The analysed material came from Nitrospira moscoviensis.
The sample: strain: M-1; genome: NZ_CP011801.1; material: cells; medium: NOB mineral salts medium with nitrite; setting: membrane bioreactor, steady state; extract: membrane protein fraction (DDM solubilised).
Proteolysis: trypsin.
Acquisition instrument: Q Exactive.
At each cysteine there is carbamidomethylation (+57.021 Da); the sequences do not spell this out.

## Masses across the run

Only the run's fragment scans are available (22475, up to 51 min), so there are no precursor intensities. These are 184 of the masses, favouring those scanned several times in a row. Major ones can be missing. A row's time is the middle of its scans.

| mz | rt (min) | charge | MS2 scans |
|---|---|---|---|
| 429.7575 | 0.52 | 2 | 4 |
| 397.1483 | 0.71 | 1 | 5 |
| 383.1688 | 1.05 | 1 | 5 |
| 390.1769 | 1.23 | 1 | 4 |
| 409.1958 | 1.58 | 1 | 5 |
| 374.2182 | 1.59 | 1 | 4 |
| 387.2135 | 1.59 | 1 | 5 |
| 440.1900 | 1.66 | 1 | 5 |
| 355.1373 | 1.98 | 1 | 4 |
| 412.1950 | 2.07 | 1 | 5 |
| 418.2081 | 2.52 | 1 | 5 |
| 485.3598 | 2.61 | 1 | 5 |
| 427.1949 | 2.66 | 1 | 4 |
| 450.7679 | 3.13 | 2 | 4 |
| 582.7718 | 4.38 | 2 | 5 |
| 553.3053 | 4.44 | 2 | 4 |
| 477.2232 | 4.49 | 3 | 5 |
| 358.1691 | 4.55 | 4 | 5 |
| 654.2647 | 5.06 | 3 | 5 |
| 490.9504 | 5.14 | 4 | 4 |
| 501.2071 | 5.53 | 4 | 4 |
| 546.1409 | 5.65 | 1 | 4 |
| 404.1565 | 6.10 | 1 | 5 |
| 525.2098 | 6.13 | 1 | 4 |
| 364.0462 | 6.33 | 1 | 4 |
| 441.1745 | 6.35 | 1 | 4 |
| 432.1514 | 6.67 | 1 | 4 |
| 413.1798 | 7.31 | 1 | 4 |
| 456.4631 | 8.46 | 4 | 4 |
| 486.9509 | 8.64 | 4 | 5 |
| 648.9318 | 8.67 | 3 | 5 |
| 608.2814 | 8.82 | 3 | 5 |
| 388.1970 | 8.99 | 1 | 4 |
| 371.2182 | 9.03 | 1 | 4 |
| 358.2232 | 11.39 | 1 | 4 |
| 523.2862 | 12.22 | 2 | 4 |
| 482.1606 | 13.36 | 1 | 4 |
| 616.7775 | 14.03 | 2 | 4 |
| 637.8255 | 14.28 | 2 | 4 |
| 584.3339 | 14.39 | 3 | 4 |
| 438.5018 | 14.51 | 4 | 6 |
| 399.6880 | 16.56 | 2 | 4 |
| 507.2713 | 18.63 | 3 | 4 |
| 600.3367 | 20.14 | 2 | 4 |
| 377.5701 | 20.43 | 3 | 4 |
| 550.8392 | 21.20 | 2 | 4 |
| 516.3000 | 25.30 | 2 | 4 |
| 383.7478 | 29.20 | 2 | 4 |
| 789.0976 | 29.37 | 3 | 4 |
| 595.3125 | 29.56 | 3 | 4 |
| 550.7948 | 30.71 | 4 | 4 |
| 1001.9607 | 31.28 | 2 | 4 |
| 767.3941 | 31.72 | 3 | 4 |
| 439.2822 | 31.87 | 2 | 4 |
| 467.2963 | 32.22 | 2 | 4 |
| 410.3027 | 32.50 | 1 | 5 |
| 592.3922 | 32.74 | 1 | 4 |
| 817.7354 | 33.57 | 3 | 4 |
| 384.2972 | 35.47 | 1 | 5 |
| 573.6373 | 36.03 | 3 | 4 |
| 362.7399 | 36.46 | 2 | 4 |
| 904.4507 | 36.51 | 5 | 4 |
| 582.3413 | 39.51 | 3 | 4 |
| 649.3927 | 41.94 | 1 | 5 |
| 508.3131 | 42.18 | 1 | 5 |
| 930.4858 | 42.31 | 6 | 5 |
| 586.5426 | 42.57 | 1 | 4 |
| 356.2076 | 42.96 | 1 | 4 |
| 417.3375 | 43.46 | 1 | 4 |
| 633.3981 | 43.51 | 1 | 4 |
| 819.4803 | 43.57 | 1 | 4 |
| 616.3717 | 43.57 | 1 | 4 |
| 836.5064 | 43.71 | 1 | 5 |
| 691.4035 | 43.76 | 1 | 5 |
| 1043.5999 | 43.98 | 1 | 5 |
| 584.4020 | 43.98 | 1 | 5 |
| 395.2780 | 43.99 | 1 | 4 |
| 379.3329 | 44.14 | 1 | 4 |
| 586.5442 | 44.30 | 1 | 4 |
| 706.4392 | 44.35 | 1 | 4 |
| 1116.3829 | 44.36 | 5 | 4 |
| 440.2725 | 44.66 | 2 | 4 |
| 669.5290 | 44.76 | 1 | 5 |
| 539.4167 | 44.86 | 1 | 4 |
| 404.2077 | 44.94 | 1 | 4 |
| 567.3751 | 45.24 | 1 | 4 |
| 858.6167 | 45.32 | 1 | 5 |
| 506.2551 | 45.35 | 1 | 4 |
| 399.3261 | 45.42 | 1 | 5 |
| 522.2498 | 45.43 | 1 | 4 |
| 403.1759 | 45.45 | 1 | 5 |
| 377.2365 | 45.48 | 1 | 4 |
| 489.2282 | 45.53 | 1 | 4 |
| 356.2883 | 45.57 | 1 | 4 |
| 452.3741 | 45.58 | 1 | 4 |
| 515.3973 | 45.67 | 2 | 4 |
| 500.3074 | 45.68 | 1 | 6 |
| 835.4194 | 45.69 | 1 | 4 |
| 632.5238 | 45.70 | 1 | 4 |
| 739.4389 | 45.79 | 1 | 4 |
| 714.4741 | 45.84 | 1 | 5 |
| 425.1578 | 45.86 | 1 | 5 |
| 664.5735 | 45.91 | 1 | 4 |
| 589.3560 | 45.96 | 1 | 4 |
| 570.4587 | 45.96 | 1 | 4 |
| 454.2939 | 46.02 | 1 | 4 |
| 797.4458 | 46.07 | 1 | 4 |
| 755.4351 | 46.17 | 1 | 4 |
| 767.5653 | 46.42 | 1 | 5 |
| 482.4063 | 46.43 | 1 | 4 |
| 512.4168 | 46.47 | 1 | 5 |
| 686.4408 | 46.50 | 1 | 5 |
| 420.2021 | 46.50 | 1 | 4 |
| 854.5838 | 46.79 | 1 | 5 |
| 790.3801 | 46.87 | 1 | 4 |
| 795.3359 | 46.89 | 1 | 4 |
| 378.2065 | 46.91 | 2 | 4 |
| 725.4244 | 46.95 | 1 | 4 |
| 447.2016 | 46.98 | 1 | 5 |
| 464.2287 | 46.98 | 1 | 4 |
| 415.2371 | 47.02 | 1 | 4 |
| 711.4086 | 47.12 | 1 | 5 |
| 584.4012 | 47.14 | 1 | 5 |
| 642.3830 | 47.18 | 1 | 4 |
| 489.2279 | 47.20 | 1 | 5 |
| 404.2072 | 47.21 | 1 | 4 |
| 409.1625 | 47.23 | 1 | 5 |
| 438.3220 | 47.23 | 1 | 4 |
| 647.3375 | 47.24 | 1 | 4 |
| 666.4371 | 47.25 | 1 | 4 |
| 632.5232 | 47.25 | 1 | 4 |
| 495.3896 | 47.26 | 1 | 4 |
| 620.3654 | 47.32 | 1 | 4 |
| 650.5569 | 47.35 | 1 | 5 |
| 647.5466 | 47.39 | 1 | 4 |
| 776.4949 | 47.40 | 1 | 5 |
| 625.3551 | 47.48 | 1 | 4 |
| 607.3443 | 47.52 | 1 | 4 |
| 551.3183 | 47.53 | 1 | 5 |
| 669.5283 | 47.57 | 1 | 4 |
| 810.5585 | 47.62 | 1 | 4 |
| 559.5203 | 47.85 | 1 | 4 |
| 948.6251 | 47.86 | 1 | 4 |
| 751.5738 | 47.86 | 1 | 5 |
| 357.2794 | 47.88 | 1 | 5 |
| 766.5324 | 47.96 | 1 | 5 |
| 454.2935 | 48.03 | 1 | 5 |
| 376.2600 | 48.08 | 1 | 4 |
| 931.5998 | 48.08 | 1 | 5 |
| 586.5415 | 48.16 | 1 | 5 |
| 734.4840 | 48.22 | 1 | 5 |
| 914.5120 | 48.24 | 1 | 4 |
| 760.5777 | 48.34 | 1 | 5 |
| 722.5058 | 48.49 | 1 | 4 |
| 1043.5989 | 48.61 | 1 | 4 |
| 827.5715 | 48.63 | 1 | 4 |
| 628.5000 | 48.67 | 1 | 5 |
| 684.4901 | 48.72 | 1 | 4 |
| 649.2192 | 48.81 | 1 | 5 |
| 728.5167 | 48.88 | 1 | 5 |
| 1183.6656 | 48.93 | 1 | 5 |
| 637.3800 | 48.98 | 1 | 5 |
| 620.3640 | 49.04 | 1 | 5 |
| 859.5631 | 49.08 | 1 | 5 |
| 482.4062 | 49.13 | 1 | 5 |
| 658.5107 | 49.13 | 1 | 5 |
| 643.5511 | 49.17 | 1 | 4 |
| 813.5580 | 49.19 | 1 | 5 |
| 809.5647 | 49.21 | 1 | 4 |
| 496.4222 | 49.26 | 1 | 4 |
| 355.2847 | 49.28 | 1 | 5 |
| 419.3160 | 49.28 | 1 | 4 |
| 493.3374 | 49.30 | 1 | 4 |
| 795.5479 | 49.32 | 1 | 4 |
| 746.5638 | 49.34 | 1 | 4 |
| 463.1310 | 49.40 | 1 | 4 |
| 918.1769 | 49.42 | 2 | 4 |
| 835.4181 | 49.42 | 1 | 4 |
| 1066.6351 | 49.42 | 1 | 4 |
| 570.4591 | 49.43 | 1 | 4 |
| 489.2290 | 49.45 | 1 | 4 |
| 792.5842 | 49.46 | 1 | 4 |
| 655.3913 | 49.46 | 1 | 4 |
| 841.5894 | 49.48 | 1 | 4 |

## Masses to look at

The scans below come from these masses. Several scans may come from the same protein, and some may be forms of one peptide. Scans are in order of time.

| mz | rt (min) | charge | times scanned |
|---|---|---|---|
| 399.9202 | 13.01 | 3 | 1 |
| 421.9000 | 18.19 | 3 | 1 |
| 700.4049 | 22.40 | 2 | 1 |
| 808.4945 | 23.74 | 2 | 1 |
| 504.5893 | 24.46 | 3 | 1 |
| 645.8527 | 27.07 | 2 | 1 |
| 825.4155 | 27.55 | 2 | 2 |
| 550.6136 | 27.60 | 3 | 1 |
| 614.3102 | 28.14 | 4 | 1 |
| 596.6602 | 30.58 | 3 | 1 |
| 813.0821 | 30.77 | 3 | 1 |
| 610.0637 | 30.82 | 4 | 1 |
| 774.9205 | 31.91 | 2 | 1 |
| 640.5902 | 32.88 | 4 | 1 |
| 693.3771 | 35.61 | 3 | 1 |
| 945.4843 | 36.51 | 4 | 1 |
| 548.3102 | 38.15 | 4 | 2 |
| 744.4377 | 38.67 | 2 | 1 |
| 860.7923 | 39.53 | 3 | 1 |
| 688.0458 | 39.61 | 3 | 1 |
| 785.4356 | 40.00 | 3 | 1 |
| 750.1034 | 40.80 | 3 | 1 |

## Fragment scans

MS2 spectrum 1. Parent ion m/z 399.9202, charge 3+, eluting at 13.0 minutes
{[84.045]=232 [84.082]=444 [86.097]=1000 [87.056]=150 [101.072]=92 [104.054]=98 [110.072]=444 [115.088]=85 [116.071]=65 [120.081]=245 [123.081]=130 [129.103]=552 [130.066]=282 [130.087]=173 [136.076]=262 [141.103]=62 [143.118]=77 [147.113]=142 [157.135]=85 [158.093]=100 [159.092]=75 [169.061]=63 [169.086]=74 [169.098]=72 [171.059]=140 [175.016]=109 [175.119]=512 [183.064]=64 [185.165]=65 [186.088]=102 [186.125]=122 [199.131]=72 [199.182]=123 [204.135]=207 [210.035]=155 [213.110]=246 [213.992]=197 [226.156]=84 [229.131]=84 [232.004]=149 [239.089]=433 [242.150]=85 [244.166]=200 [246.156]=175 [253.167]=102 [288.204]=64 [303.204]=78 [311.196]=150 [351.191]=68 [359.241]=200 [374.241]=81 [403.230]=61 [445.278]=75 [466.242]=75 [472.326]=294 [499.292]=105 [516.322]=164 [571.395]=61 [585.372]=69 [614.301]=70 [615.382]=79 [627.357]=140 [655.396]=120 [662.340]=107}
Fragment ions: y1 (175.119); y2 (246.156); y3 (359.241); y4 (472.326); y5 (571.395); b3++ (186.125); b4 (499.292); b5 (627.357); y1-NH3 (158.093); y2-NH3 (229.131); b2-NH3 (253.167); immonium Q-NH3 (84.045); immonium L/I (86.097); immonium Q (101.072)
Match: LRTQQVLIAR
Reliability: confident
Not ruled out: -

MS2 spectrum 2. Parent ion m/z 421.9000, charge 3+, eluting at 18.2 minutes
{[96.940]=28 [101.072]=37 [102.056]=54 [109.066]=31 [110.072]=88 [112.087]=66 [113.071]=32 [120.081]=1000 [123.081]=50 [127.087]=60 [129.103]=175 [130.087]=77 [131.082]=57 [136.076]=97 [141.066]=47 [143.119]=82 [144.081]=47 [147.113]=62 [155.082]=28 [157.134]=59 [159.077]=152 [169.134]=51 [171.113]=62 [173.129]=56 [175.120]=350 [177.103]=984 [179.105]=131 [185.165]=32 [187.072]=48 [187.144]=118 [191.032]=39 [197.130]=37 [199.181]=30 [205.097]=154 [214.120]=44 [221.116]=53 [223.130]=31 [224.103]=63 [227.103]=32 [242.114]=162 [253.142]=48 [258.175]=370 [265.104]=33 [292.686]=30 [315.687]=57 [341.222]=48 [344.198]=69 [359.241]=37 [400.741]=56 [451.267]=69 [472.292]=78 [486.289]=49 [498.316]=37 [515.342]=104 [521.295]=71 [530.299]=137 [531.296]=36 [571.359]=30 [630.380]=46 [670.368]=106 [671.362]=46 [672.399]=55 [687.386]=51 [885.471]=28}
Fragment ions: y1 (175.120); y4 (515.342); y4++ (258.175); y5++ (315.687); y6 (687.386); y6++ (344.198); y7++ (400.741); y8++ (451.267); y10++ (530.299); b2 (205.097); y4-NH3 (498.316); y6-NH3 (670.368); y10-H2O++ (521.295); a2 (177.103); internal GT-CO (131.082); internal GT-H2O (141.066); internal IG-CO (143.119); internal GT (159.077); internal IG (171.113); internal N(deam)A (187.072); immonium R-NH3 (112.087); immonium F (120.081)
Match: GFGTTIGN(deam)ALRR
Reliability: confident
Not ruled out: -

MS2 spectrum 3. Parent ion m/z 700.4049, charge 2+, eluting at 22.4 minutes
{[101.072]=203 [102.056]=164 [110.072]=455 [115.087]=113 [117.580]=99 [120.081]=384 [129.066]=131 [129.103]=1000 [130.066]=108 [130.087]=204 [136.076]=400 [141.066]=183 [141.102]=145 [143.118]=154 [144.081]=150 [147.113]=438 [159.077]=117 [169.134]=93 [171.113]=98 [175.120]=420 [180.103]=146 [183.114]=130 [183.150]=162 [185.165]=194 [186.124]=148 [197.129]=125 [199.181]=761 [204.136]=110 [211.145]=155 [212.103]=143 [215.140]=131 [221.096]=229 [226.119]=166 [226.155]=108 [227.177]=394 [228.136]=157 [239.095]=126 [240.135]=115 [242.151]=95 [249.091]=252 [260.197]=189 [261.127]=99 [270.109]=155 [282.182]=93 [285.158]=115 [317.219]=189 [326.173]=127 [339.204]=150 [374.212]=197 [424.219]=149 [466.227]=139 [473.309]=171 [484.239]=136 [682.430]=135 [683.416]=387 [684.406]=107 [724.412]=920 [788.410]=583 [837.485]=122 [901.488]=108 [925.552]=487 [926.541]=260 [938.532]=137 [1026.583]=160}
Fragment ions: y1 (147.113); y2 (260.197); y8 (925.552); b2 (227.177); b3 (374.212); y1-H2O (129.103); y1-NH3 (130.087); y6-NH3 (683.416); a2 (199.181); internal PQL (339.204); immonium Q (101.072)
Match: LIM(ox)TPQLQQAIK
Reliability: fairly confident
Not ruled out: -

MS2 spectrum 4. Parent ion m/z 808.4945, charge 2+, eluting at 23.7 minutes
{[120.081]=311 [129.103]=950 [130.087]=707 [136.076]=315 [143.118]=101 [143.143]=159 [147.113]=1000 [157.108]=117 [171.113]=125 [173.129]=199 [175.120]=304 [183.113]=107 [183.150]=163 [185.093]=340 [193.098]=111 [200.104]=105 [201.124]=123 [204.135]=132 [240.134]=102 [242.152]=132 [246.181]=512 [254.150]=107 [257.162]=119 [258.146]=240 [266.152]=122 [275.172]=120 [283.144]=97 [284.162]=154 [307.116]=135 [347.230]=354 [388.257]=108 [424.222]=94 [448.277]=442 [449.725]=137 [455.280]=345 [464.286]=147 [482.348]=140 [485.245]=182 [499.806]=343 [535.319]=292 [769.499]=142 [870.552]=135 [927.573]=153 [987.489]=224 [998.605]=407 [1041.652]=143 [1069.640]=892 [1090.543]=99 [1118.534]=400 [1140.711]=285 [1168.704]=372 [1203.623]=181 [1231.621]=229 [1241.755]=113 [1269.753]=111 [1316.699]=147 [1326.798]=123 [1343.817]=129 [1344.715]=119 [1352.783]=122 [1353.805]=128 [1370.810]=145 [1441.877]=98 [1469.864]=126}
Fragment ions: y1 (147.113); y2 (246.181); y3 (347.230); y4 (448.277); b4 (482.348); b7 (769.499); b8 (870.552); b9 (927.573); b9++ (464.286); b10 (998.605); b10++ (499.806); b11 (1069.640); b11++ (535.319); b12 (1168.704); b13 (1269.753); b14 (1370.810); b15 (1469.864); y1-H2O (129.103); y1-NH3 (130.087); y15-H2O (1441.877); b9-H2O++ (455.280); b14-H2O (1352.783); a12 (1140.711); a13 (1241.755); internal AV-CO (143.118); internal AV (171.113); internal LS-CO (173.129); internal LS-H2O (183.113); internal GAA (200.104); internal LS (201.124); internal AAV (242.152)
Match: RVLLSSLTGAAVTTVK
Reliability: confident
Not ruled out: -

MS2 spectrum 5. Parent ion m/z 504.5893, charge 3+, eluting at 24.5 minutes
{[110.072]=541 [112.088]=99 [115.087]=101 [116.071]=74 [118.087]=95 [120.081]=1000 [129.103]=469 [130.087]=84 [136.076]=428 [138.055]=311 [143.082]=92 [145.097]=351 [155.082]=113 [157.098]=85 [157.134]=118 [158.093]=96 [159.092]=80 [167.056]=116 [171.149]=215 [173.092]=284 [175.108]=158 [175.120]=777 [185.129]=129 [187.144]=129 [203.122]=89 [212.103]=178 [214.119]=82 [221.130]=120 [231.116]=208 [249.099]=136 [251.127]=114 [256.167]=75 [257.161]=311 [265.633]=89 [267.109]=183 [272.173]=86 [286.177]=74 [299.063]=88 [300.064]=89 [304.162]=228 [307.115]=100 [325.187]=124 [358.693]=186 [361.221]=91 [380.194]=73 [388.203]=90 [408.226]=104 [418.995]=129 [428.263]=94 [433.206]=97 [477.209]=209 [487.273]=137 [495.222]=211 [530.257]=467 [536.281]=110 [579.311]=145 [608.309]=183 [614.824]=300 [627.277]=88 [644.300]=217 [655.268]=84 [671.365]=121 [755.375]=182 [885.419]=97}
Fragment ions: y1 (175.120); y2 (304.162); y3 (433.206); y4 (530.257); y4++ (265.633); y5 (644.300); b2 (267.109); b3 (380.194); b4 (495.222); b5 (608.309); b6 (755.375); y1-NH3 (158.093); y5-NH3 (627.277); y10-NH3++ (614.824); b2-H2O (249.099); b4-H2O (477.209); internal NP (212.103); internal INP (325.187); immonium H (110.072); immonium R-NH3 (112.088); immonium F (120.081)
Match: EHIDIFINPEER
Reliability: confident
Not ruled out: -

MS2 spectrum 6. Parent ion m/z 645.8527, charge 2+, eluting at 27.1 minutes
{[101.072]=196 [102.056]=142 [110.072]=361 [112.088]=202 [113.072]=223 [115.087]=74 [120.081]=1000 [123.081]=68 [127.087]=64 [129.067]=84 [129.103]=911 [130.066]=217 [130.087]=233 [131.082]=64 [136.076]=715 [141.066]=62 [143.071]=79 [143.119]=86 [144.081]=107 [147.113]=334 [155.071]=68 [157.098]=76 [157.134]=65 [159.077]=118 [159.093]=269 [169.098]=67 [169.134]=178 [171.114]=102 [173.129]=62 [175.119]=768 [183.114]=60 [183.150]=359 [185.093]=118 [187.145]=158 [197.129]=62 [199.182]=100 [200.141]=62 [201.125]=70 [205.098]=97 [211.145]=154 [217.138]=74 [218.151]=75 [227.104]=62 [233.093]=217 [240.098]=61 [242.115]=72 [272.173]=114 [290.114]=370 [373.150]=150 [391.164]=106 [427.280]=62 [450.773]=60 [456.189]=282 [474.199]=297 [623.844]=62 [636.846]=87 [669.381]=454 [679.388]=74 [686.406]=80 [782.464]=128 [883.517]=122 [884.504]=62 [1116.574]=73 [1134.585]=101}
Fragment ions: y1 (175.119); y6 (686.406); y8++ (450.773); b2 (233.093); b3 (290.114); b4 (391.164); b11 (1116.574); y3-NH3 (427.280); y6-NH3 (669.381); y7-NH3 (782.464); y8-NH3 (883.517); b4-H2O (373.150); b5-H2O (474.199); a2 (205.098); precursor-H2O++ (636.846); immonium R-NH3 (112.088); immonium F (120.081)
Match: (fo)-GFGTTIGNALRR
Reliability: tentative
Not ruled out: -

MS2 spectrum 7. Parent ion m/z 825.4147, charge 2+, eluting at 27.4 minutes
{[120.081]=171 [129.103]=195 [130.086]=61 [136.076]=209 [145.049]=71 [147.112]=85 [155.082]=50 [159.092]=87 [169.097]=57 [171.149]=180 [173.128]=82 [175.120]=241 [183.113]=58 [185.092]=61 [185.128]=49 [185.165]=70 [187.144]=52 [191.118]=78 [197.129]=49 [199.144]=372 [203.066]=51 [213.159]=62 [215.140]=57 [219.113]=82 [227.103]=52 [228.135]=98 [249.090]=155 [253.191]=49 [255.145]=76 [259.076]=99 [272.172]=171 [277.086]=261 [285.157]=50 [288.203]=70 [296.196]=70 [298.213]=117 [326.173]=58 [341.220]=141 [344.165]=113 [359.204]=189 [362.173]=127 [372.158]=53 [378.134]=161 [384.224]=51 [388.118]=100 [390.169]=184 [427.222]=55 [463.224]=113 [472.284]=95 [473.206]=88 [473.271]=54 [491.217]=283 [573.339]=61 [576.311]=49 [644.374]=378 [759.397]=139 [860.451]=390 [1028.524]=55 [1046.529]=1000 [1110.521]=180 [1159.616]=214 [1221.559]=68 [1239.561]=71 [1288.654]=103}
Fragment ions: y1 (175.120); y2 (272.172); y3 (359.204); y4 (472.284); y5 (573.339); y6 (644.374); y7 (759.397); y8 (860.451); y9 (1046.529); y10 (1159.616); y11 (1288.654); b2 (215.140); b3 (362.173); b4 (491.217); y2-NH3 (255.145); y9-H2O (1028.524); b2-H2O (197.129); b3-H2O (344.165); b4-CH4SO (427.222); b4-H2O (473.206); a2 (187.144); a4 (463.224); internal SP (185.092); internal TM(ox) (249.090); internal M(ox)E-H2O (259.076); internal M(ox)E (277.086); internal M(ox)EI-H2O (372.158); internal TM(ox)E (378.134); internal M(ox)EI (390.169); immonium W (159.092)
Match: LTM(ox)EIWTDATISPR
Reliability: confident
Not ruled out: -

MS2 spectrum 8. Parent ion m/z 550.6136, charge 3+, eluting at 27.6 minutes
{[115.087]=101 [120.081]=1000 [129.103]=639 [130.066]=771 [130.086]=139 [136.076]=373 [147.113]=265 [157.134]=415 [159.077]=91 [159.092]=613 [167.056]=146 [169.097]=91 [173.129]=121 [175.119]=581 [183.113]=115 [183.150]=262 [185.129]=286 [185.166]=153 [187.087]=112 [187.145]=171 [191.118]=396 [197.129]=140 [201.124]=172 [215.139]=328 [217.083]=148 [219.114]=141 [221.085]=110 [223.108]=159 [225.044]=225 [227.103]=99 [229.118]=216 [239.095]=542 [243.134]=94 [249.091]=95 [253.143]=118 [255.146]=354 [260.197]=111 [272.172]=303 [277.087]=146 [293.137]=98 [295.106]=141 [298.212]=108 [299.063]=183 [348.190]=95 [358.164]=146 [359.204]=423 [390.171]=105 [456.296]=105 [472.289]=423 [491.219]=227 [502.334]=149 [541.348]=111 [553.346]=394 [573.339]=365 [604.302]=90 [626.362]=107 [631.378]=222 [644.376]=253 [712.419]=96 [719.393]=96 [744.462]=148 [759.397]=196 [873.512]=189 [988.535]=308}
Same neutral mass as scan 7, in a different charge state and at about the same time. The peaks in common include that scan's b4, y1, y2, y3, y4, y5, y6 and y7.
Fragment ions: y1 (175.119); y2 (272.172); y3 (359.204); y4 (472.289); y5 (573.339); y6 (644.376); y7 (759.397); b2 (215.139); b4 (491.219); b5 (604.302); y2-NH3 (255.146); y6-H2O (626.362); b2-H2O (197.129); a2 (187.145); internal M(ox)EI (390.171); immonium W (159.092)
Match: LTM(ox)EIWTDATISPR
Reliability: confident
Not ruled out: -

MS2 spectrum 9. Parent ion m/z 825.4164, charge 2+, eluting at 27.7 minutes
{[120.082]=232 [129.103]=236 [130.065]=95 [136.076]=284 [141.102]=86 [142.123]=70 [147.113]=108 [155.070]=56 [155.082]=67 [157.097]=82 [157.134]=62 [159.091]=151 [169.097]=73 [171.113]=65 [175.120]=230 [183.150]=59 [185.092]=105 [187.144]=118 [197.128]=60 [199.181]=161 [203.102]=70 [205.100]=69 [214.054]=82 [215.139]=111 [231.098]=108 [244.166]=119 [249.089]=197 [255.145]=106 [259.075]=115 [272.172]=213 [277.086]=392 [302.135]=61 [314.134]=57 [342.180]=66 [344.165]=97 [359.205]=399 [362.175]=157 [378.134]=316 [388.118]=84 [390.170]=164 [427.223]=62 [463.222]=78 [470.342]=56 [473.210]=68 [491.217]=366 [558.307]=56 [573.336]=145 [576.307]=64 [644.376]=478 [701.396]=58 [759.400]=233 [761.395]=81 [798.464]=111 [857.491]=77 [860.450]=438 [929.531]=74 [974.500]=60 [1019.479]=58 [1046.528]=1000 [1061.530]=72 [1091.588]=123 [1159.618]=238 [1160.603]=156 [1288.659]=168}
The same neutral mass as scan 8, in a different charge state and at about the same time. The peaks in common include that scan's b2, b4, y1, y2, y3, y5, y6 and y7.
Fragment ions: y1 (175.120); y2 (272.172); y3 (359.205); y5 (573.336); y6 (644.376); y7 (759.400); y8 (860.450); y9 (1046.528); y10 (1159.618); y11 (1288.659); b2 (215.139); b3 (362.175); b4 (491.217); y2-NH3 (255.145); y3-NH3 (342.180); b2-H2O (197.128); b3-H2O (344.165); b4-CH4SO (427.223); b4-H2O (473.210); a2 (187.144); a4 (463.222); internal SP-CO (157.097); internal SP (185.092); internal TM(ox) (249.089); internal M(ox)E-H2O (259.075); internal M(ox)E (277.086); internal TM(ox)E (378.134); internal M(ox)EI (390.170); immonium W (159.091)
Match: LTM(ox)EIWTDATISPR
Reliability: confident
Not ruled out: -
Probably mixed in: TEAANAYAGVAEAALAR, charge 2, m/z 824.92; its peaks: b2 (231.098); b3 (302.135); y7 (701.396); y9 (857.491); b11 (1019.479); y11 (1091.588)

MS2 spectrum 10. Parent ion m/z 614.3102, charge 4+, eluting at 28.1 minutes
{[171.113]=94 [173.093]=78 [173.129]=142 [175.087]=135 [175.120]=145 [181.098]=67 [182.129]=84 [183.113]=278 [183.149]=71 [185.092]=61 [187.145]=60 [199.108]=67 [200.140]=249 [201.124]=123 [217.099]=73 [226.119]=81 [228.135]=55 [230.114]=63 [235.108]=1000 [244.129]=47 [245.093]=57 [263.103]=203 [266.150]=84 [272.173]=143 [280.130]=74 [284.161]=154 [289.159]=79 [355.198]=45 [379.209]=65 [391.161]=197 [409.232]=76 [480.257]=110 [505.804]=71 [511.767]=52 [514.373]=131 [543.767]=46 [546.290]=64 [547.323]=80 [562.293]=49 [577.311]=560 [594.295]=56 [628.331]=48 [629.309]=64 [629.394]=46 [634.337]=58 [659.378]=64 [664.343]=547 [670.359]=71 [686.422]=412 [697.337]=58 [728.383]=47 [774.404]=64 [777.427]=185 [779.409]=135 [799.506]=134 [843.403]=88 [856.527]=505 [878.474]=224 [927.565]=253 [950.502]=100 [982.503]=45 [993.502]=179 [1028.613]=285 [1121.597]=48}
Fragment ions: y1 (175.120); y3 (379.209); y4 (480.257); y5 (577.311); y5++ (289.159); y6 (664.343); y7 (777.427); y8 (878.474); y9 (993.502); y10 (1121.597); y17++ (982.503); b2 (263.103); b3 (391.161); y17-CH4SO++ (950.502); b2-H2O (245.093); a2 (235.108); internal PT-CO (171.113); internal LS-CO (173.129); internal PT-H2O (181.098); internal LS-H2O (183.113); internal SP (185.092); internal PT (199.108); internal QV-CO (200.140); internal LS (201.124); internal QV (228.135); internal DK (244.129); internal PM(ox)RVE (629.309); internal PM(ox)RVEV (728.383)
Match: DFQVPM(ox)RVEVDKDTLSPTFGR at M+1
Reliability: confident
Not ruled out: -

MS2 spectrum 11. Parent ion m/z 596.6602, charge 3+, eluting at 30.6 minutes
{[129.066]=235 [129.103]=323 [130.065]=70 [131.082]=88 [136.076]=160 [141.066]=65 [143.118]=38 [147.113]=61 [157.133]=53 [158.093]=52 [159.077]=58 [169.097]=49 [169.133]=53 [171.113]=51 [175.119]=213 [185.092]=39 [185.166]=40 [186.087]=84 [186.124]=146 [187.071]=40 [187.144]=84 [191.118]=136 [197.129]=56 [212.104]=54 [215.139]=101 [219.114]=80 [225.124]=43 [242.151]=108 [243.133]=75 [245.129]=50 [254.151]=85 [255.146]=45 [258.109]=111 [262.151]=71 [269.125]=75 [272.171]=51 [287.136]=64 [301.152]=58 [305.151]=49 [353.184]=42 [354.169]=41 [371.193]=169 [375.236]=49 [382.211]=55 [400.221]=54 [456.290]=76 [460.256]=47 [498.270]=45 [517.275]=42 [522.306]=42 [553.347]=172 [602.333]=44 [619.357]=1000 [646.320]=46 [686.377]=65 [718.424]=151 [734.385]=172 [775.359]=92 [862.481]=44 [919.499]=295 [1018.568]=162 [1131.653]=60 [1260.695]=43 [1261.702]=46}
Fragment ions: y1 (175.119); y2 (262.151); y3 (375.236); y4 (522.306); y5 (619.357); y6 (734.385); y7 (862.481); y8 (919.499); y8++ (460.256); y9 (1018.568); y10 (1131.653); y11 (1260.695); b2 (129.066); b3 (186.087); b4 (287.136); b5 (400.221); y2-NH3 (245.129); y5-NH3 (602.333); b4-H2O (269.125); b5-H2O (382.211); a3 (158.093); internal GT-CO (131.082); internal GT-H2O (141.066); internal GT (159.077); internal GK (186.124); internal TL-CO (187.144); internal TL-H2O (197.129); internal TL (215.139); internal EL-H2O (225.124); internal LQ (242.151); internal EL (243.133); internal QE (258.109); internal GKD (301.152); internal LQE-H2O (353.184); internal LQE (371.193); y11 isotope (1261.702)
Match: GAGTLQELVGKDPFISR
Reliability: confident
Not ruled out: -

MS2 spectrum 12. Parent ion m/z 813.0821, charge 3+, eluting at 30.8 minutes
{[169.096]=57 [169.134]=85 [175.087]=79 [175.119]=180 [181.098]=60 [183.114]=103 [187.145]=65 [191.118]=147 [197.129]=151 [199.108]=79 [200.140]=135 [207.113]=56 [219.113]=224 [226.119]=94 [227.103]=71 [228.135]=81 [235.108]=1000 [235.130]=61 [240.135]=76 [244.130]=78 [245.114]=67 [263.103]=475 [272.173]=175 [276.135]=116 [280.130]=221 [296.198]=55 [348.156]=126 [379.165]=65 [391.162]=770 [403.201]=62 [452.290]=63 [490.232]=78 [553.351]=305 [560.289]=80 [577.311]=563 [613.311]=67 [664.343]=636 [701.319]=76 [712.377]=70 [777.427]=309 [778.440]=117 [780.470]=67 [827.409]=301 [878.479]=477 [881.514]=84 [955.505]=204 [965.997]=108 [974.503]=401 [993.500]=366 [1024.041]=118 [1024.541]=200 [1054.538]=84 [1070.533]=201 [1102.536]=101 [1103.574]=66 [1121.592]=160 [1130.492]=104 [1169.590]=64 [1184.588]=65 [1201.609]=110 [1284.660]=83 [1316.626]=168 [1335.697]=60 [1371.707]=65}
Fragment ions: y1 (175.119); y5 (577.311); y6 (664.343); y7 (777.427); y8 (878.479); y9 (993.500); y10 (1121.592); y12 (1335.697); y17++ (974.503); y18++ (1024.041); b2 (263.103); b3 (391.162); b4 (490.232); b9 (1102.536); b10 (1201.609); b11 (1316.626); y5-NH3 (560.289); y10-H2O (1103.574); y17-NH3++ (965.997); b10-NH3 (1184.588); a2 (235.108); internal VP-CO (169.134); internal PT-H2O (181.098); internal VP (197.129); internal PT (199.108); internal QV-CO (200.140); internal QV (228.135); internal DK (244.130); internal FQ (276.135); internal PTFG (403.201); internal PMRVE (613.311); internal PMRVEV (712.377); y18++ isotope (1024.541)
Match: DFQVPMRVEVDKDTLSPTFGR
Reliability: confident
Not ruled out: -

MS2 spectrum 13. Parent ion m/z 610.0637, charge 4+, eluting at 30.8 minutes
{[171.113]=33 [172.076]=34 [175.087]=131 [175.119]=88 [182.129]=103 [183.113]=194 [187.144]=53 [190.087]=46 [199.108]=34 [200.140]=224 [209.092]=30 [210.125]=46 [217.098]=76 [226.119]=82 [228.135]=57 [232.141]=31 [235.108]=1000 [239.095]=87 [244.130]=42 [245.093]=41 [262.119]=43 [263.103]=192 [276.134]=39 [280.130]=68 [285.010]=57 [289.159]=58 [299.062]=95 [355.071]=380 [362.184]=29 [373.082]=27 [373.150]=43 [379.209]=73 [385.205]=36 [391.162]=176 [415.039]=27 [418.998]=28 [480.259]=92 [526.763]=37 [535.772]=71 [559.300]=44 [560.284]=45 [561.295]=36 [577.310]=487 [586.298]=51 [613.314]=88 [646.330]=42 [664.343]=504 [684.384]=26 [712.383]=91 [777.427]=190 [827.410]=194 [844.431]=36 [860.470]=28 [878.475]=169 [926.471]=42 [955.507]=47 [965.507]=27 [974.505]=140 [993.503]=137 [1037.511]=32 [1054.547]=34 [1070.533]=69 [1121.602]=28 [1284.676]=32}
Same neutral mass as scan 12, at another charge and at about the same time. The peaks in common include that scan's y1, y5, y6, y7, y8, y9, y10 and y17++.
Fragment ions: y1 (175.119); y2 (232.141); y3 (379.209); y4 (480.259); y5 (577.310); y5++ (289.159); y6 (664.343); y7 (777.427); y8 (878.475); y9 (993.503); y10 (1121.602); y17++ (974.505); b2 (263.103); b3 (391.162); y3-NH3 (362.184); y5-H2O (559.300); y5-NH3 (560.284); y6-H2O (646.330); y17-H2O++ (965.507); b2-H2O (245.093); b3-H2O (373.150); a2 (235.108); internal PT-CO (171.113); internal PT (199.108); internal QV-CO (200.140); internal QV (228.135); internal DK (244.130); internal FQ (276.134); internal PMR (385.205); internal PMRVE (613.314); internal PMRVEV (712.383)
Match: DFQVPMRVEVDKDTLSPTFGR
Reliability: confident
Not ruled out: -

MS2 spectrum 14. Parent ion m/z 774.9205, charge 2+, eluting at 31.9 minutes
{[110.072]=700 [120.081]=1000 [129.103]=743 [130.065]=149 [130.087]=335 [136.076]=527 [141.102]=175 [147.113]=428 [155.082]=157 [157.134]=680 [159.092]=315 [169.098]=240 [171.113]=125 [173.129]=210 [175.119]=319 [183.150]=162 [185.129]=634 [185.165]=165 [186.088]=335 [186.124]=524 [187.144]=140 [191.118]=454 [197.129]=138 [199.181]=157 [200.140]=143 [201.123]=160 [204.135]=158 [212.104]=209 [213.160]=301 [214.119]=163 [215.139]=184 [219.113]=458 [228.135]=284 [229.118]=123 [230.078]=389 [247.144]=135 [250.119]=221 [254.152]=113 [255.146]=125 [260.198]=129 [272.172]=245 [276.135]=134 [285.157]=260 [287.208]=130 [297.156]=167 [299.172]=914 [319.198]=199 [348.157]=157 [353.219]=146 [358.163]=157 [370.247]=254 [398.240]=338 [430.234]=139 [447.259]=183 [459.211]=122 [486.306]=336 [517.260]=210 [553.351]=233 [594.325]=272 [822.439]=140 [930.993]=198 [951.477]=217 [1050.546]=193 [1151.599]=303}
Fragment ions: y1 (147.113); y3 (319.198); y4 (447.259); y5 (594.325); y7 (822.439); y8 (951.477); y9 (1050.546); y10 (1151.599); b2 (185.129); b3 (299.172); b4 (398.240); y1-H2O (129.103); y1-NH3 (130.087); y4-NH3 (430.234); y9-NH3++ (517.260); a2 (157.134); a4 (370.247); internal VEE (358.163); internal TVEE (459.211); immonium F (120.081)
Match: ALNVTVEEVFQATK
Reliability: confident
Not ruled out: -

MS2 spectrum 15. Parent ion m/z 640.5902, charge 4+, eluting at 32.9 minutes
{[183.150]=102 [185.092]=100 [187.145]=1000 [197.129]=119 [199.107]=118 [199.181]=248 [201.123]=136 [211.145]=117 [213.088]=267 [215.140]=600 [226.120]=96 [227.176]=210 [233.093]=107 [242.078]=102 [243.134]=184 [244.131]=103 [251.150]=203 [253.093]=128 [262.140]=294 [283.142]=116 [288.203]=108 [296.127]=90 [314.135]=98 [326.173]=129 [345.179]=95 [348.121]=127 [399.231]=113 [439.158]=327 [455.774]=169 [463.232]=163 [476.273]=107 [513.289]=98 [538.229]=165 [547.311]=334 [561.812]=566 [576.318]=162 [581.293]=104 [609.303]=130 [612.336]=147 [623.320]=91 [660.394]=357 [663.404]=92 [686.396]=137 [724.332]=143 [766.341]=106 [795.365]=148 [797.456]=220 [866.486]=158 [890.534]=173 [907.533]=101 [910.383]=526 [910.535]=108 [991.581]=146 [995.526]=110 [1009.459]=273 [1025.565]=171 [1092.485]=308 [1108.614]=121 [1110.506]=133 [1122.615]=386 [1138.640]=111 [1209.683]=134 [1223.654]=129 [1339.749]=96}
Fragment ions: y2 (262.140); y4 (476.273); y5 (547.311); y6 (660.394); y7 (797.456); y7++ (399.231); y8 (910.535); y8++ (455.774); y9 (1025.565); y9++ (513.289); y10 (1122.615); y10++ (561.812); y11 (1223.654); y11++ (612.336); b6 (609.303); b7 (724.332); b8 (795.365); b9 (910.383); b10 (1009.459); b11 (1110.506); y2-H2O (244.131); b3-H2O (242.078); b11-H2O (1092.485); internal PD-CO (185.092); internal TI-CO (187.145); internal TI-H2O (197.129); internal TP (199.107); internal IL-CO (199.181); internal VT (201.123); internal PD (213.088); internal TI (215.140); internal IL (227.176); internal LH (251.150); internal HD (253.093); internal TPD-H2O (296.127); internal TPD (314.135); internal PDL (326.173); internal HDAD (439.158); internal PDLH (463.232); internal PDLHI (576.318)
Match: GSDIVHDADVTILTPDLHIATLDK
Reliability: confident
Not ruled out: -

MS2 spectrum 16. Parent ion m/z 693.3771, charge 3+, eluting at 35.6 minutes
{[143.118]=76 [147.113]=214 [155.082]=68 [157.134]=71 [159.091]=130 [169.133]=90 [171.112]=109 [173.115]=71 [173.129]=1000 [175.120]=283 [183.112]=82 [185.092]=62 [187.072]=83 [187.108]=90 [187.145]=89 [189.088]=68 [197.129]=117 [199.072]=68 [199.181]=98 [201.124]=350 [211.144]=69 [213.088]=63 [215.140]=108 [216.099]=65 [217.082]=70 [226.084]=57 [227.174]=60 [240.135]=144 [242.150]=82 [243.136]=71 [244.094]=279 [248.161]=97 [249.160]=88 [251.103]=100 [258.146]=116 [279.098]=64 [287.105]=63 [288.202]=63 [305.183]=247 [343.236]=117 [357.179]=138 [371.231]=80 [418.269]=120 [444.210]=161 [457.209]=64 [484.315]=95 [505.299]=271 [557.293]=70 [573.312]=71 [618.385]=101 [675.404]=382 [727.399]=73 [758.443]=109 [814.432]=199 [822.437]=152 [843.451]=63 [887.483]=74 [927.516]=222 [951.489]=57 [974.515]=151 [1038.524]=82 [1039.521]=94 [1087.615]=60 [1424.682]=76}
Fragment ions: y1 (147.113); y2 (248.161); y3 (305.183); y4 (418.269); y5 (505.299); y6 (618.385); y7 (675.404); y8 (822.437); y9 (951.489); y10 (1038.524); b2 (201.124); b4 (444.210); b5 (557.293); b7 (814.432); b8 (927.516); b16++ (887.483); y8-CH4SO (758.443); y10-CH4SO (974.515); b2-H2O (183.112); a2 (173.129); internal GL-CO (143.118); internal GL (171.112); internal SE-CO (189.088); internal SE-H2O (199.072); internal IL-CO (199.181); internal EI-CO (215.140); internal NE-CO (216.099); internal SE (217.082); internal NE-H2O (226.084); internal IL (227.174); internal KE-H2O (240.135); internal EI (243.136); internal NE (244.094); internal KE (258.146); internal LNE (357.179); internal EIK (371.231); internal IKEI (484.315); y10 isotope (1039.521)
Match: SLNEIKEILSEM(ox)GLSLGTK
Reliability: confident
Not ruled out: -

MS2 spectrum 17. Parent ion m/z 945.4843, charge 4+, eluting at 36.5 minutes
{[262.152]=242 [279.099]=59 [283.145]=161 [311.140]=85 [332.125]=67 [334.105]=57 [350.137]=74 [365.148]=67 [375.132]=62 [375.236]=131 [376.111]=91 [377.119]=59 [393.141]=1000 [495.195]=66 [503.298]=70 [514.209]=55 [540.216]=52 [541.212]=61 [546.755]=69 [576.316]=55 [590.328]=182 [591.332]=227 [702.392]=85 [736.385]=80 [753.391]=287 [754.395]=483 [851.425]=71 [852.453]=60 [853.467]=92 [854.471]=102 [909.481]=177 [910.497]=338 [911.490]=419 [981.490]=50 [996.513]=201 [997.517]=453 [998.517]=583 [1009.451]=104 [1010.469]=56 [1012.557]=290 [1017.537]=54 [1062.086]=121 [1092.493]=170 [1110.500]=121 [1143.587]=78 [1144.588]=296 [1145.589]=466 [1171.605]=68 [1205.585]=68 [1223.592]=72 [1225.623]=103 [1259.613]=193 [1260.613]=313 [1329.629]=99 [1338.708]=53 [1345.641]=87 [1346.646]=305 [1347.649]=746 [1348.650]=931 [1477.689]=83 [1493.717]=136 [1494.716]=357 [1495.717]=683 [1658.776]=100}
Fragment ions: y6 (736.385); y7 (851.425); y23+++ (852.453); b10 (1009.451); b11 (1110.500); b12 (1223.592); b32+++ (1144.588); y12-NH3 (1348.650); b11-H2O (1092.493); b11-H2O++ (546.755); b12-H2O (1205.585)
Match: GSDIVHDADVTILTPDLHIATLDKDASLDIEM(ox)TVK at M+1
Reliability: tentative
Not ruled out: -

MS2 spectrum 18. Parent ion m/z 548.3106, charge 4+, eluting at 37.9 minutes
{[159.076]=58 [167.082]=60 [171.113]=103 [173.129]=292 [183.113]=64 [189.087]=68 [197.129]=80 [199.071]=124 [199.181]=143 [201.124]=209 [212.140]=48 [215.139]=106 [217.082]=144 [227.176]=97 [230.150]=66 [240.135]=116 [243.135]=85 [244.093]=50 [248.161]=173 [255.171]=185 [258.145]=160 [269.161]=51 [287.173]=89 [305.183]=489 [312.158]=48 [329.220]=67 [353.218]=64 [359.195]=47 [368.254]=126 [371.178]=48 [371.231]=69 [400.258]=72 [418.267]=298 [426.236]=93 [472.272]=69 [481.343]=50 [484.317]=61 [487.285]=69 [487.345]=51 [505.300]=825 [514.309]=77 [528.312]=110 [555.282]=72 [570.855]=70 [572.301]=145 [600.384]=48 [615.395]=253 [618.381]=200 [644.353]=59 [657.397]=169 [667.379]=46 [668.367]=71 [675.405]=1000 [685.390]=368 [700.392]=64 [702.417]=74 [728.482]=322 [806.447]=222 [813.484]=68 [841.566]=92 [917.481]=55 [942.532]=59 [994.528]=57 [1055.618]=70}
Compared with scan 16, the neutral mass is about 112.10 Da heavier. Shared peaks include scan 16's y2, y3, y4, y5, y6 and y7.
Fragment ions: y2 (248.161); y3 (305.183); y4 (418.267); y5 (505.300); y6 (618.381); y7 (675.405); y8 (806.447); b3 (329.220); b5 (572.301); b6 (685.390); b7 (813.484); b8 (942.532); b9 (1055.618); b9++ (528.312); y2-H2O (230.150); y3-H2O (287.173); y4-H2O (400.258); y4-NH3++ (201.124); y5-H2O (487.285); y7-H2O (657.397); y9-H2O (917.481); b4-NH3 (426.236); b5-NH3 (555.282); b6-H2O (667.379); b6-NH3 (668.367); internal GT (159.076); internal GL (171.113); internal SE-CO (189.087); internal SE-H2O (199.071); internal IL-CO (199.181); internal EI-CO (215.139); internal SE (217.082); internal IL (227.176); internal KE-H2O (240.135); internal EI (243.135); internal NE (244.093); internal KE (258.145); internal EIK-H2O (353.218); internal SLGT (359.195); internal EIK (371.231); internal IKEI (484.317)
Match: KSLNEIKEILSEMGLSLGTK
Reliability: confident
Not ruled out: -

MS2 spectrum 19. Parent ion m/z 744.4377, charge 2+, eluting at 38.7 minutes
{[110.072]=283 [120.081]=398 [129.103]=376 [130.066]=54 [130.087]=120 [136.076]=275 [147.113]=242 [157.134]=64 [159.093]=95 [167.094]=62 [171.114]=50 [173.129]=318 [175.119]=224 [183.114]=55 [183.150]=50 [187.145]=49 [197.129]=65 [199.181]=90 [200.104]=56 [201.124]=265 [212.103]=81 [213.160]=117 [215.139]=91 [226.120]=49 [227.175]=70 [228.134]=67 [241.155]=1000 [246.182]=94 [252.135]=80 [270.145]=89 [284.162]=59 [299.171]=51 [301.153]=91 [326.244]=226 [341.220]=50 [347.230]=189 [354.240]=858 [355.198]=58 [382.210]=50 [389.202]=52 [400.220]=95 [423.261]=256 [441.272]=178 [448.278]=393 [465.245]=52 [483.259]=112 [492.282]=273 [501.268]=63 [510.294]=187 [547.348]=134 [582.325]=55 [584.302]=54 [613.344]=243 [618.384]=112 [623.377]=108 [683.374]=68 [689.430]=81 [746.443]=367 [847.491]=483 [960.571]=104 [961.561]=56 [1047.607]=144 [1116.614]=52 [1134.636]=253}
Relative to scan 4, this peptide measures about 128.11 Da lighter. Shared peaks include that scan's y1, y2, y3 and y4. Shifted by that mass: that scan's b4 to 354.240 (b3 here).
Fragment ions: y1 (147.113); y2 (246.182); y3 (347.230); y4 (448.278); y5 (547.348); y6 (618.384); y8 (746.443); y9 (847.491); y10 (960.571); y11 (1047.607); y12 (1134.636); b2 (241.155); b3 (354.240); b4 (441.272); y1-H2O (129.103); y1-NH3 (130.087); b4-H2O (423.261); b5-H2O (510.294); b6-H2O (623.377); a2 (213.160); a3 (326.244); internal AV (171.114); internal LS-CO (173.129); internal LS-H2O (183.114); internal LT-CO (187.145); internal LT-H2O (197.129); internal LL-CO (199.181); internal GAA (200.104); internal LS (201.124); internal LT (215.139); internal LL (227.175); internal GAAV (299.171); internal TGAA (301.153); internal SSLT (389.202)
Match: (fo)-VLLSSLTGAAVTTVK
Reliability: fairly confident
Not ruled out: -

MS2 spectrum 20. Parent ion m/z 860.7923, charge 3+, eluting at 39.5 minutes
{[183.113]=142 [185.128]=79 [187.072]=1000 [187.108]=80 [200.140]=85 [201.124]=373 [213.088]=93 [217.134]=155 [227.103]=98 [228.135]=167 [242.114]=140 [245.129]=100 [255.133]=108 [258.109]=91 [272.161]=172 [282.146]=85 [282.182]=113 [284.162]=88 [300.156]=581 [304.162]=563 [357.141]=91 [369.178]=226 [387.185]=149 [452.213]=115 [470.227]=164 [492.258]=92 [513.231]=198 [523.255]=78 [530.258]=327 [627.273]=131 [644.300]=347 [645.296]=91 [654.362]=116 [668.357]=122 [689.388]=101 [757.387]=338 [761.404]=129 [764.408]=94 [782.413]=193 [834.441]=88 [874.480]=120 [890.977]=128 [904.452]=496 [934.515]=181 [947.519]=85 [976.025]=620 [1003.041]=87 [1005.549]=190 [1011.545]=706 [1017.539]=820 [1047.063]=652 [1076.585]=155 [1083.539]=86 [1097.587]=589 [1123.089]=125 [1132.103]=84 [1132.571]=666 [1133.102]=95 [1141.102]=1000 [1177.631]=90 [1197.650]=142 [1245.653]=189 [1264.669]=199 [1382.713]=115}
Compared with scan 5, the neutral mass is about 1068.61 Da heavier. Recurring here: scan 5's y2, y4 and y5.
Fragment ions: y2 (304.162); y4 (530.258); y5 (644.300); y6 (757.387); y7 (904.452); y8 (1017.539); y9 (1132.571); y10 (1245.653); y11 (1382.713); y14++ (890.977); y15++ (947.519); y16++ (976.025); y17++ (1011.545); y18++ (1047.063); y19++ (1097.587); y20++ (1141.102); y21++ (1197.650); b2 (187.072); b3 (300.156); b4 (387.185); b13++ (668.357); b15++ (782.413); y4-NH3 (513.231); y5-NH3 (627.273); y20-H2O++ (1132.103); b3-H2O (282.146); b4-H2O (369.178); b5-H2O (470.227); a3 (272.161); internal LS-H2O (183.113); internal AL (185.128); internal IN-CO (200.140); internal LS (201.124); internal PE (227.103); internal IN (228.135)
Match: DALSTAAGILREHIDIFINPEER
Reliability: confident
Not ruled out: -

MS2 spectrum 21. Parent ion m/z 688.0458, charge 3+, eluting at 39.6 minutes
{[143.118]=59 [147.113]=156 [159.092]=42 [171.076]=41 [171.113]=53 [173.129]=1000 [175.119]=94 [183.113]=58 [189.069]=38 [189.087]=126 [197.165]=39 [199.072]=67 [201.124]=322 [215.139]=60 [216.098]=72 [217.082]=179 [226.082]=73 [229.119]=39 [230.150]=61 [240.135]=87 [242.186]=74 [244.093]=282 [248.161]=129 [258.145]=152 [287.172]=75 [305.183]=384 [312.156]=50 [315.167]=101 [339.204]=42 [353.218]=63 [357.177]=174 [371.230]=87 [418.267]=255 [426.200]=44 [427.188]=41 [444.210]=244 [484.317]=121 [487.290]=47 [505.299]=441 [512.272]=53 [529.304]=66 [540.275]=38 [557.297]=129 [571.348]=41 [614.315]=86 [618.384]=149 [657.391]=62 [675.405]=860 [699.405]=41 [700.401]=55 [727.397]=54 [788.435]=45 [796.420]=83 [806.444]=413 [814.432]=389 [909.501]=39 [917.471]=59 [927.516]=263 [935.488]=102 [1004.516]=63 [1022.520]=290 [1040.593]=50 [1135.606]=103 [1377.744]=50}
Relative to scan 16, this peptide measures about 15.99 Da lighter. Recurring here: that scan's b8, y1, y2, y3, y4, y5, y6 and y7. Shifted by that mass: scan 16's y8 to 806.444, y9 to 935.488, y10 to 1022.520.
Fragment ions: y1 (147.113); y2 (248.161); y3 (305.183); y4 (418.267); y5 (505.299); y6 (618.384); y7 (675.405); y8 (806.444); y9 (935.488); y10 (1022.520); y11 (1135.606); y13 (1377.744); b2 (201.124); b3 (315.167); b4 (444.210); b5 (557.297); b7 (814.432); b8 (927.516); b9 (1040.593); y2-H2O (230.150); y5-H2O (487.290); y7-H2O (657.391); y8-H2O (788.435); y9-H2O (917.471); y10-H2O (1004.516); b2-H2O (183.113); b4-H2O (426.200); b4-NH3 (427.188); b7-H2O (796.420); b8-H2O (909.501); a2 (173.129); a3 (287.172); internal GL-CO (143.118); internal GL (171.113); internal MG (189.069); internal SE-CO (189.087); internal SE-H2O (199.072); internal NE-CO (216.098); internal SE (217.082); internal NE-H2O (226.082); internal KE-H2O (240.135); internal IK (242.186); internal NE (244.093); internal KE (258.145); internal EIK-H2O (353.218); internal LNE (357.177); internal EIK (371.230); internal IKEI (484.317)
Match: SLNEIKEILSEMGLSLGTK
Reliability: confident
Not ruled out: -

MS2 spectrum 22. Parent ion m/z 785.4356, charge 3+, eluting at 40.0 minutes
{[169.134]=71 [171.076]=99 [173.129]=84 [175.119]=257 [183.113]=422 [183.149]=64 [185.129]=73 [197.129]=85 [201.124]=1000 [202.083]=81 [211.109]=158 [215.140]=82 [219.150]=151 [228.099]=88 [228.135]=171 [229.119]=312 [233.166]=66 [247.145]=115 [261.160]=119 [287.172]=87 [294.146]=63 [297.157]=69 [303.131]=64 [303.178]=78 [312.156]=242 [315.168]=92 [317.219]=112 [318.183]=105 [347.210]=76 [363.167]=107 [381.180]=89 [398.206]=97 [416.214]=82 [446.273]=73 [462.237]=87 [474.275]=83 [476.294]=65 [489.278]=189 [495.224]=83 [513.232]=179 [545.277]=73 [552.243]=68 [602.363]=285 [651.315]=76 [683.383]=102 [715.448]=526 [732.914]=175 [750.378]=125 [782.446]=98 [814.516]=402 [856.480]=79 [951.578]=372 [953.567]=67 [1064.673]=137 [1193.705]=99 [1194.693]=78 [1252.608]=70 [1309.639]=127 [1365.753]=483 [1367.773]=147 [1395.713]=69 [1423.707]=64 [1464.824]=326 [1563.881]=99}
Fragment ions: y1 (175.119); y4 (489.278); y5 (602.363); y6 (715.448); y7 (814.516); y8 (951.578); y8++ (476.294); y9 (1064.673); y10 (1193.705); y12 (1365.753); y12++ (683.383); y13 (1464.824); y13++ (732.914); y14 (1563.881); y14++ (782.446); b2 (229.119); b2-H2O (211.109); b3-H2O (312.156); b6-H2O (513.232); a2 (201.124); internal SN (202.083); internal FV-CO (219.150); internal NL (228.135); internal LF-CO (233.166); internal FV (247.145); internal LF (261.160); internal LSN-H2O (297.157); internal TSGG (303.131); internal LSN (315.168); internal GLF (318.183); internal DELH (495.224)
Match: EVTSGGLFVVGDELHVILSNLR
Reliability: fairly confident
Not ruled out: -

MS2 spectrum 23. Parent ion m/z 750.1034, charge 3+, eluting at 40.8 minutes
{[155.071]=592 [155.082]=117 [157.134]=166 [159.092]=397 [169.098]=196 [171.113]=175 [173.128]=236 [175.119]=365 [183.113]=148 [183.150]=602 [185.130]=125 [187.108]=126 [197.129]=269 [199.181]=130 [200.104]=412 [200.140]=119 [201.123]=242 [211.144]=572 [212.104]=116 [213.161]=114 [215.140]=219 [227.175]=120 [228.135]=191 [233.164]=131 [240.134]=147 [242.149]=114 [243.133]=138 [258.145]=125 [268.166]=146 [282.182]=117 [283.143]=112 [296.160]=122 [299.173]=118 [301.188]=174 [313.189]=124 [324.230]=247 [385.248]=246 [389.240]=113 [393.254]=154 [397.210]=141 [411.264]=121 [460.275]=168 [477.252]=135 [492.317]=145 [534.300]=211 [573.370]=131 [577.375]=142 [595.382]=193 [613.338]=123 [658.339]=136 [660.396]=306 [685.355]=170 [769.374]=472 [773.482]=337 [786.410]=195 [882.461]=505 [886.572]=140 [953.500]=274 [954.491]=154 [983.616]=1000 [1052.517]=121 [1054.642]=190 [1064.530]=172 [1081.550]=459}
Fragment ions: y3 (389.240); y4 (460.275); y5 (573.370); y6 (660.396); y7 (773.482); y8 (886.572); y9 (983.616); y9++ (492.317); y10 (1054.642); b3 (296.160); b4 (397.210); b7 (769.374); b8 (882.461); b9 (953.500); b9++ (477.252); b10 (1081.550); y2-H2O (258.145); b10-NH3 (1064.530); a2 (155.082); a3 (268.166); internal LAP (282.182); internal IAQ (313.189); internal PLL (324.230); internal LSLA (385.248); internal PLLS (411.264); internal PLLSLA (595.382)
Match: (pyro)-QALTDKEIAQLAPLLSLALEK
Reliability: confident
Not ruled out: -

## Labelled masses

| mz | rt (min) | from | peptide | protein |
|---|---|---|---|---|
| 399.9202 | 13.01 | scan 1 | LRTQQVLIAR | rpoN |
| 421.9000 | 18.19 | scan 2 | GFGTTIGN(deam)ALRR | rpoA |
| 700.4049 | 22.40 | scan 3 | LIM(ox)TPQLQQAIK | rpoN |
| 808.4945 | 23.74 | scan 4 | RVLLSSLTGAAVTTVK | rpoA |
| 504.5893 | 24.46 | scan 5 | EHIDIFINPEER | rpoA |
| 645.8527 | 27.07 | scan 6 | (fo)-GFGTTIGNALRR (only a guess) | rpoA, if the peptide is right |
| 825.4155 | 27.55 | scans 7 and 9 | LTM(ox)EIWTDATISPR | rpoA |
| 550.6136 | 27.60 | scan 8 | LTM(ox)EIWTDATISPR | rpoA |
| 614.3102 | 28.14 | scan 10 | DFQVPM(ox)RVEVDKDTLSPTFGR at M+1 | rpoA |
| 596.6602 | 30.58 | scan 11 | GAGTLQELVGKDPFISR | purB |
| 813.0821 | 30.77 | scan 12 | DFQVPMRVEVDKDTLSPTFGR | rpoA |
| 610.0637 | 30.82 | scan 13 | DFQVPMRVEVDKDTLSPTFGR | rpoA |
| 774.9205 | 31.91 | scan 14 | ALNVTVEEVFQATK | rpoN |
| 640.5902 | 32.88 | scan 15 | GSDIVHDADVTILTPDLHIATLDK | rpoA |
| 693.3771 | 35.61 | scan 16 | SLNEIKEILSEM(ox)GLSLGTK | rpoA |
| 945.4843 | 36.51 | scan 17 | GSDIVHDADVTILTPDLHIATLDKDASLDIEM(ox)TVK at M+1 (uncertain) | rpoA, if the peptide is right |
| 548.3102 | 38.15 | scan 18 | KSLNEIKEILSEMGLSLGTK | rpoA |
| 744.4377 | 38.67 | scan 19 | (fo)-VLLSSLTGAAVTTVK | rpoA |
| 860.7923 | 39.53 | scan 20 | DALSTAAGILREHIDIFINPEER | rpoA |
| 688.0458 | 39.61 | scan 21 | SLNEIKEILSEMGLSLGTK | rpoA |
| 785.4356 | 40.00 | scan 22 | EVTSGGLFVVGDELHVILSNLR | Uncharacterized protein (A0A0K2GKH1) |
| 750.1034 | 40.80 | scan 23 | (pyro)-QALTDKEIAQLAPLLSLALEK | Uncharacterized protein (A0A0K2GKH1) |

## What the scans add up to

- Scans 1, 3 and 14: 3 peptides of RNA polymerase, sigma-54 (Sigma N) factor (rpoN, A0A0K2G9L8). These scans cover residues 13-24, 259-272 and 471-480 of its 502 residues.
- Scans 2, 4, 5, 7, 8, 9, 10, 12, 13, 15, 16, 18, 19, 20 and 21: 10 peptides of DNA-directed RNA polymerase subunit alpha (rpoA, A0A0K2G9L2). These scans cover residues 7-27, 36-62, 114-137, 199-235 and 300-319 of its 332 residues. Scans 6 and 17 may belong here too.
- Scans 22 and 23: 2 peptides of Uncharacterized protein (NITMOv2_4758, A0A0K2GKH1). These scans cover residues 76-96 and 117-138 of its 226 residues.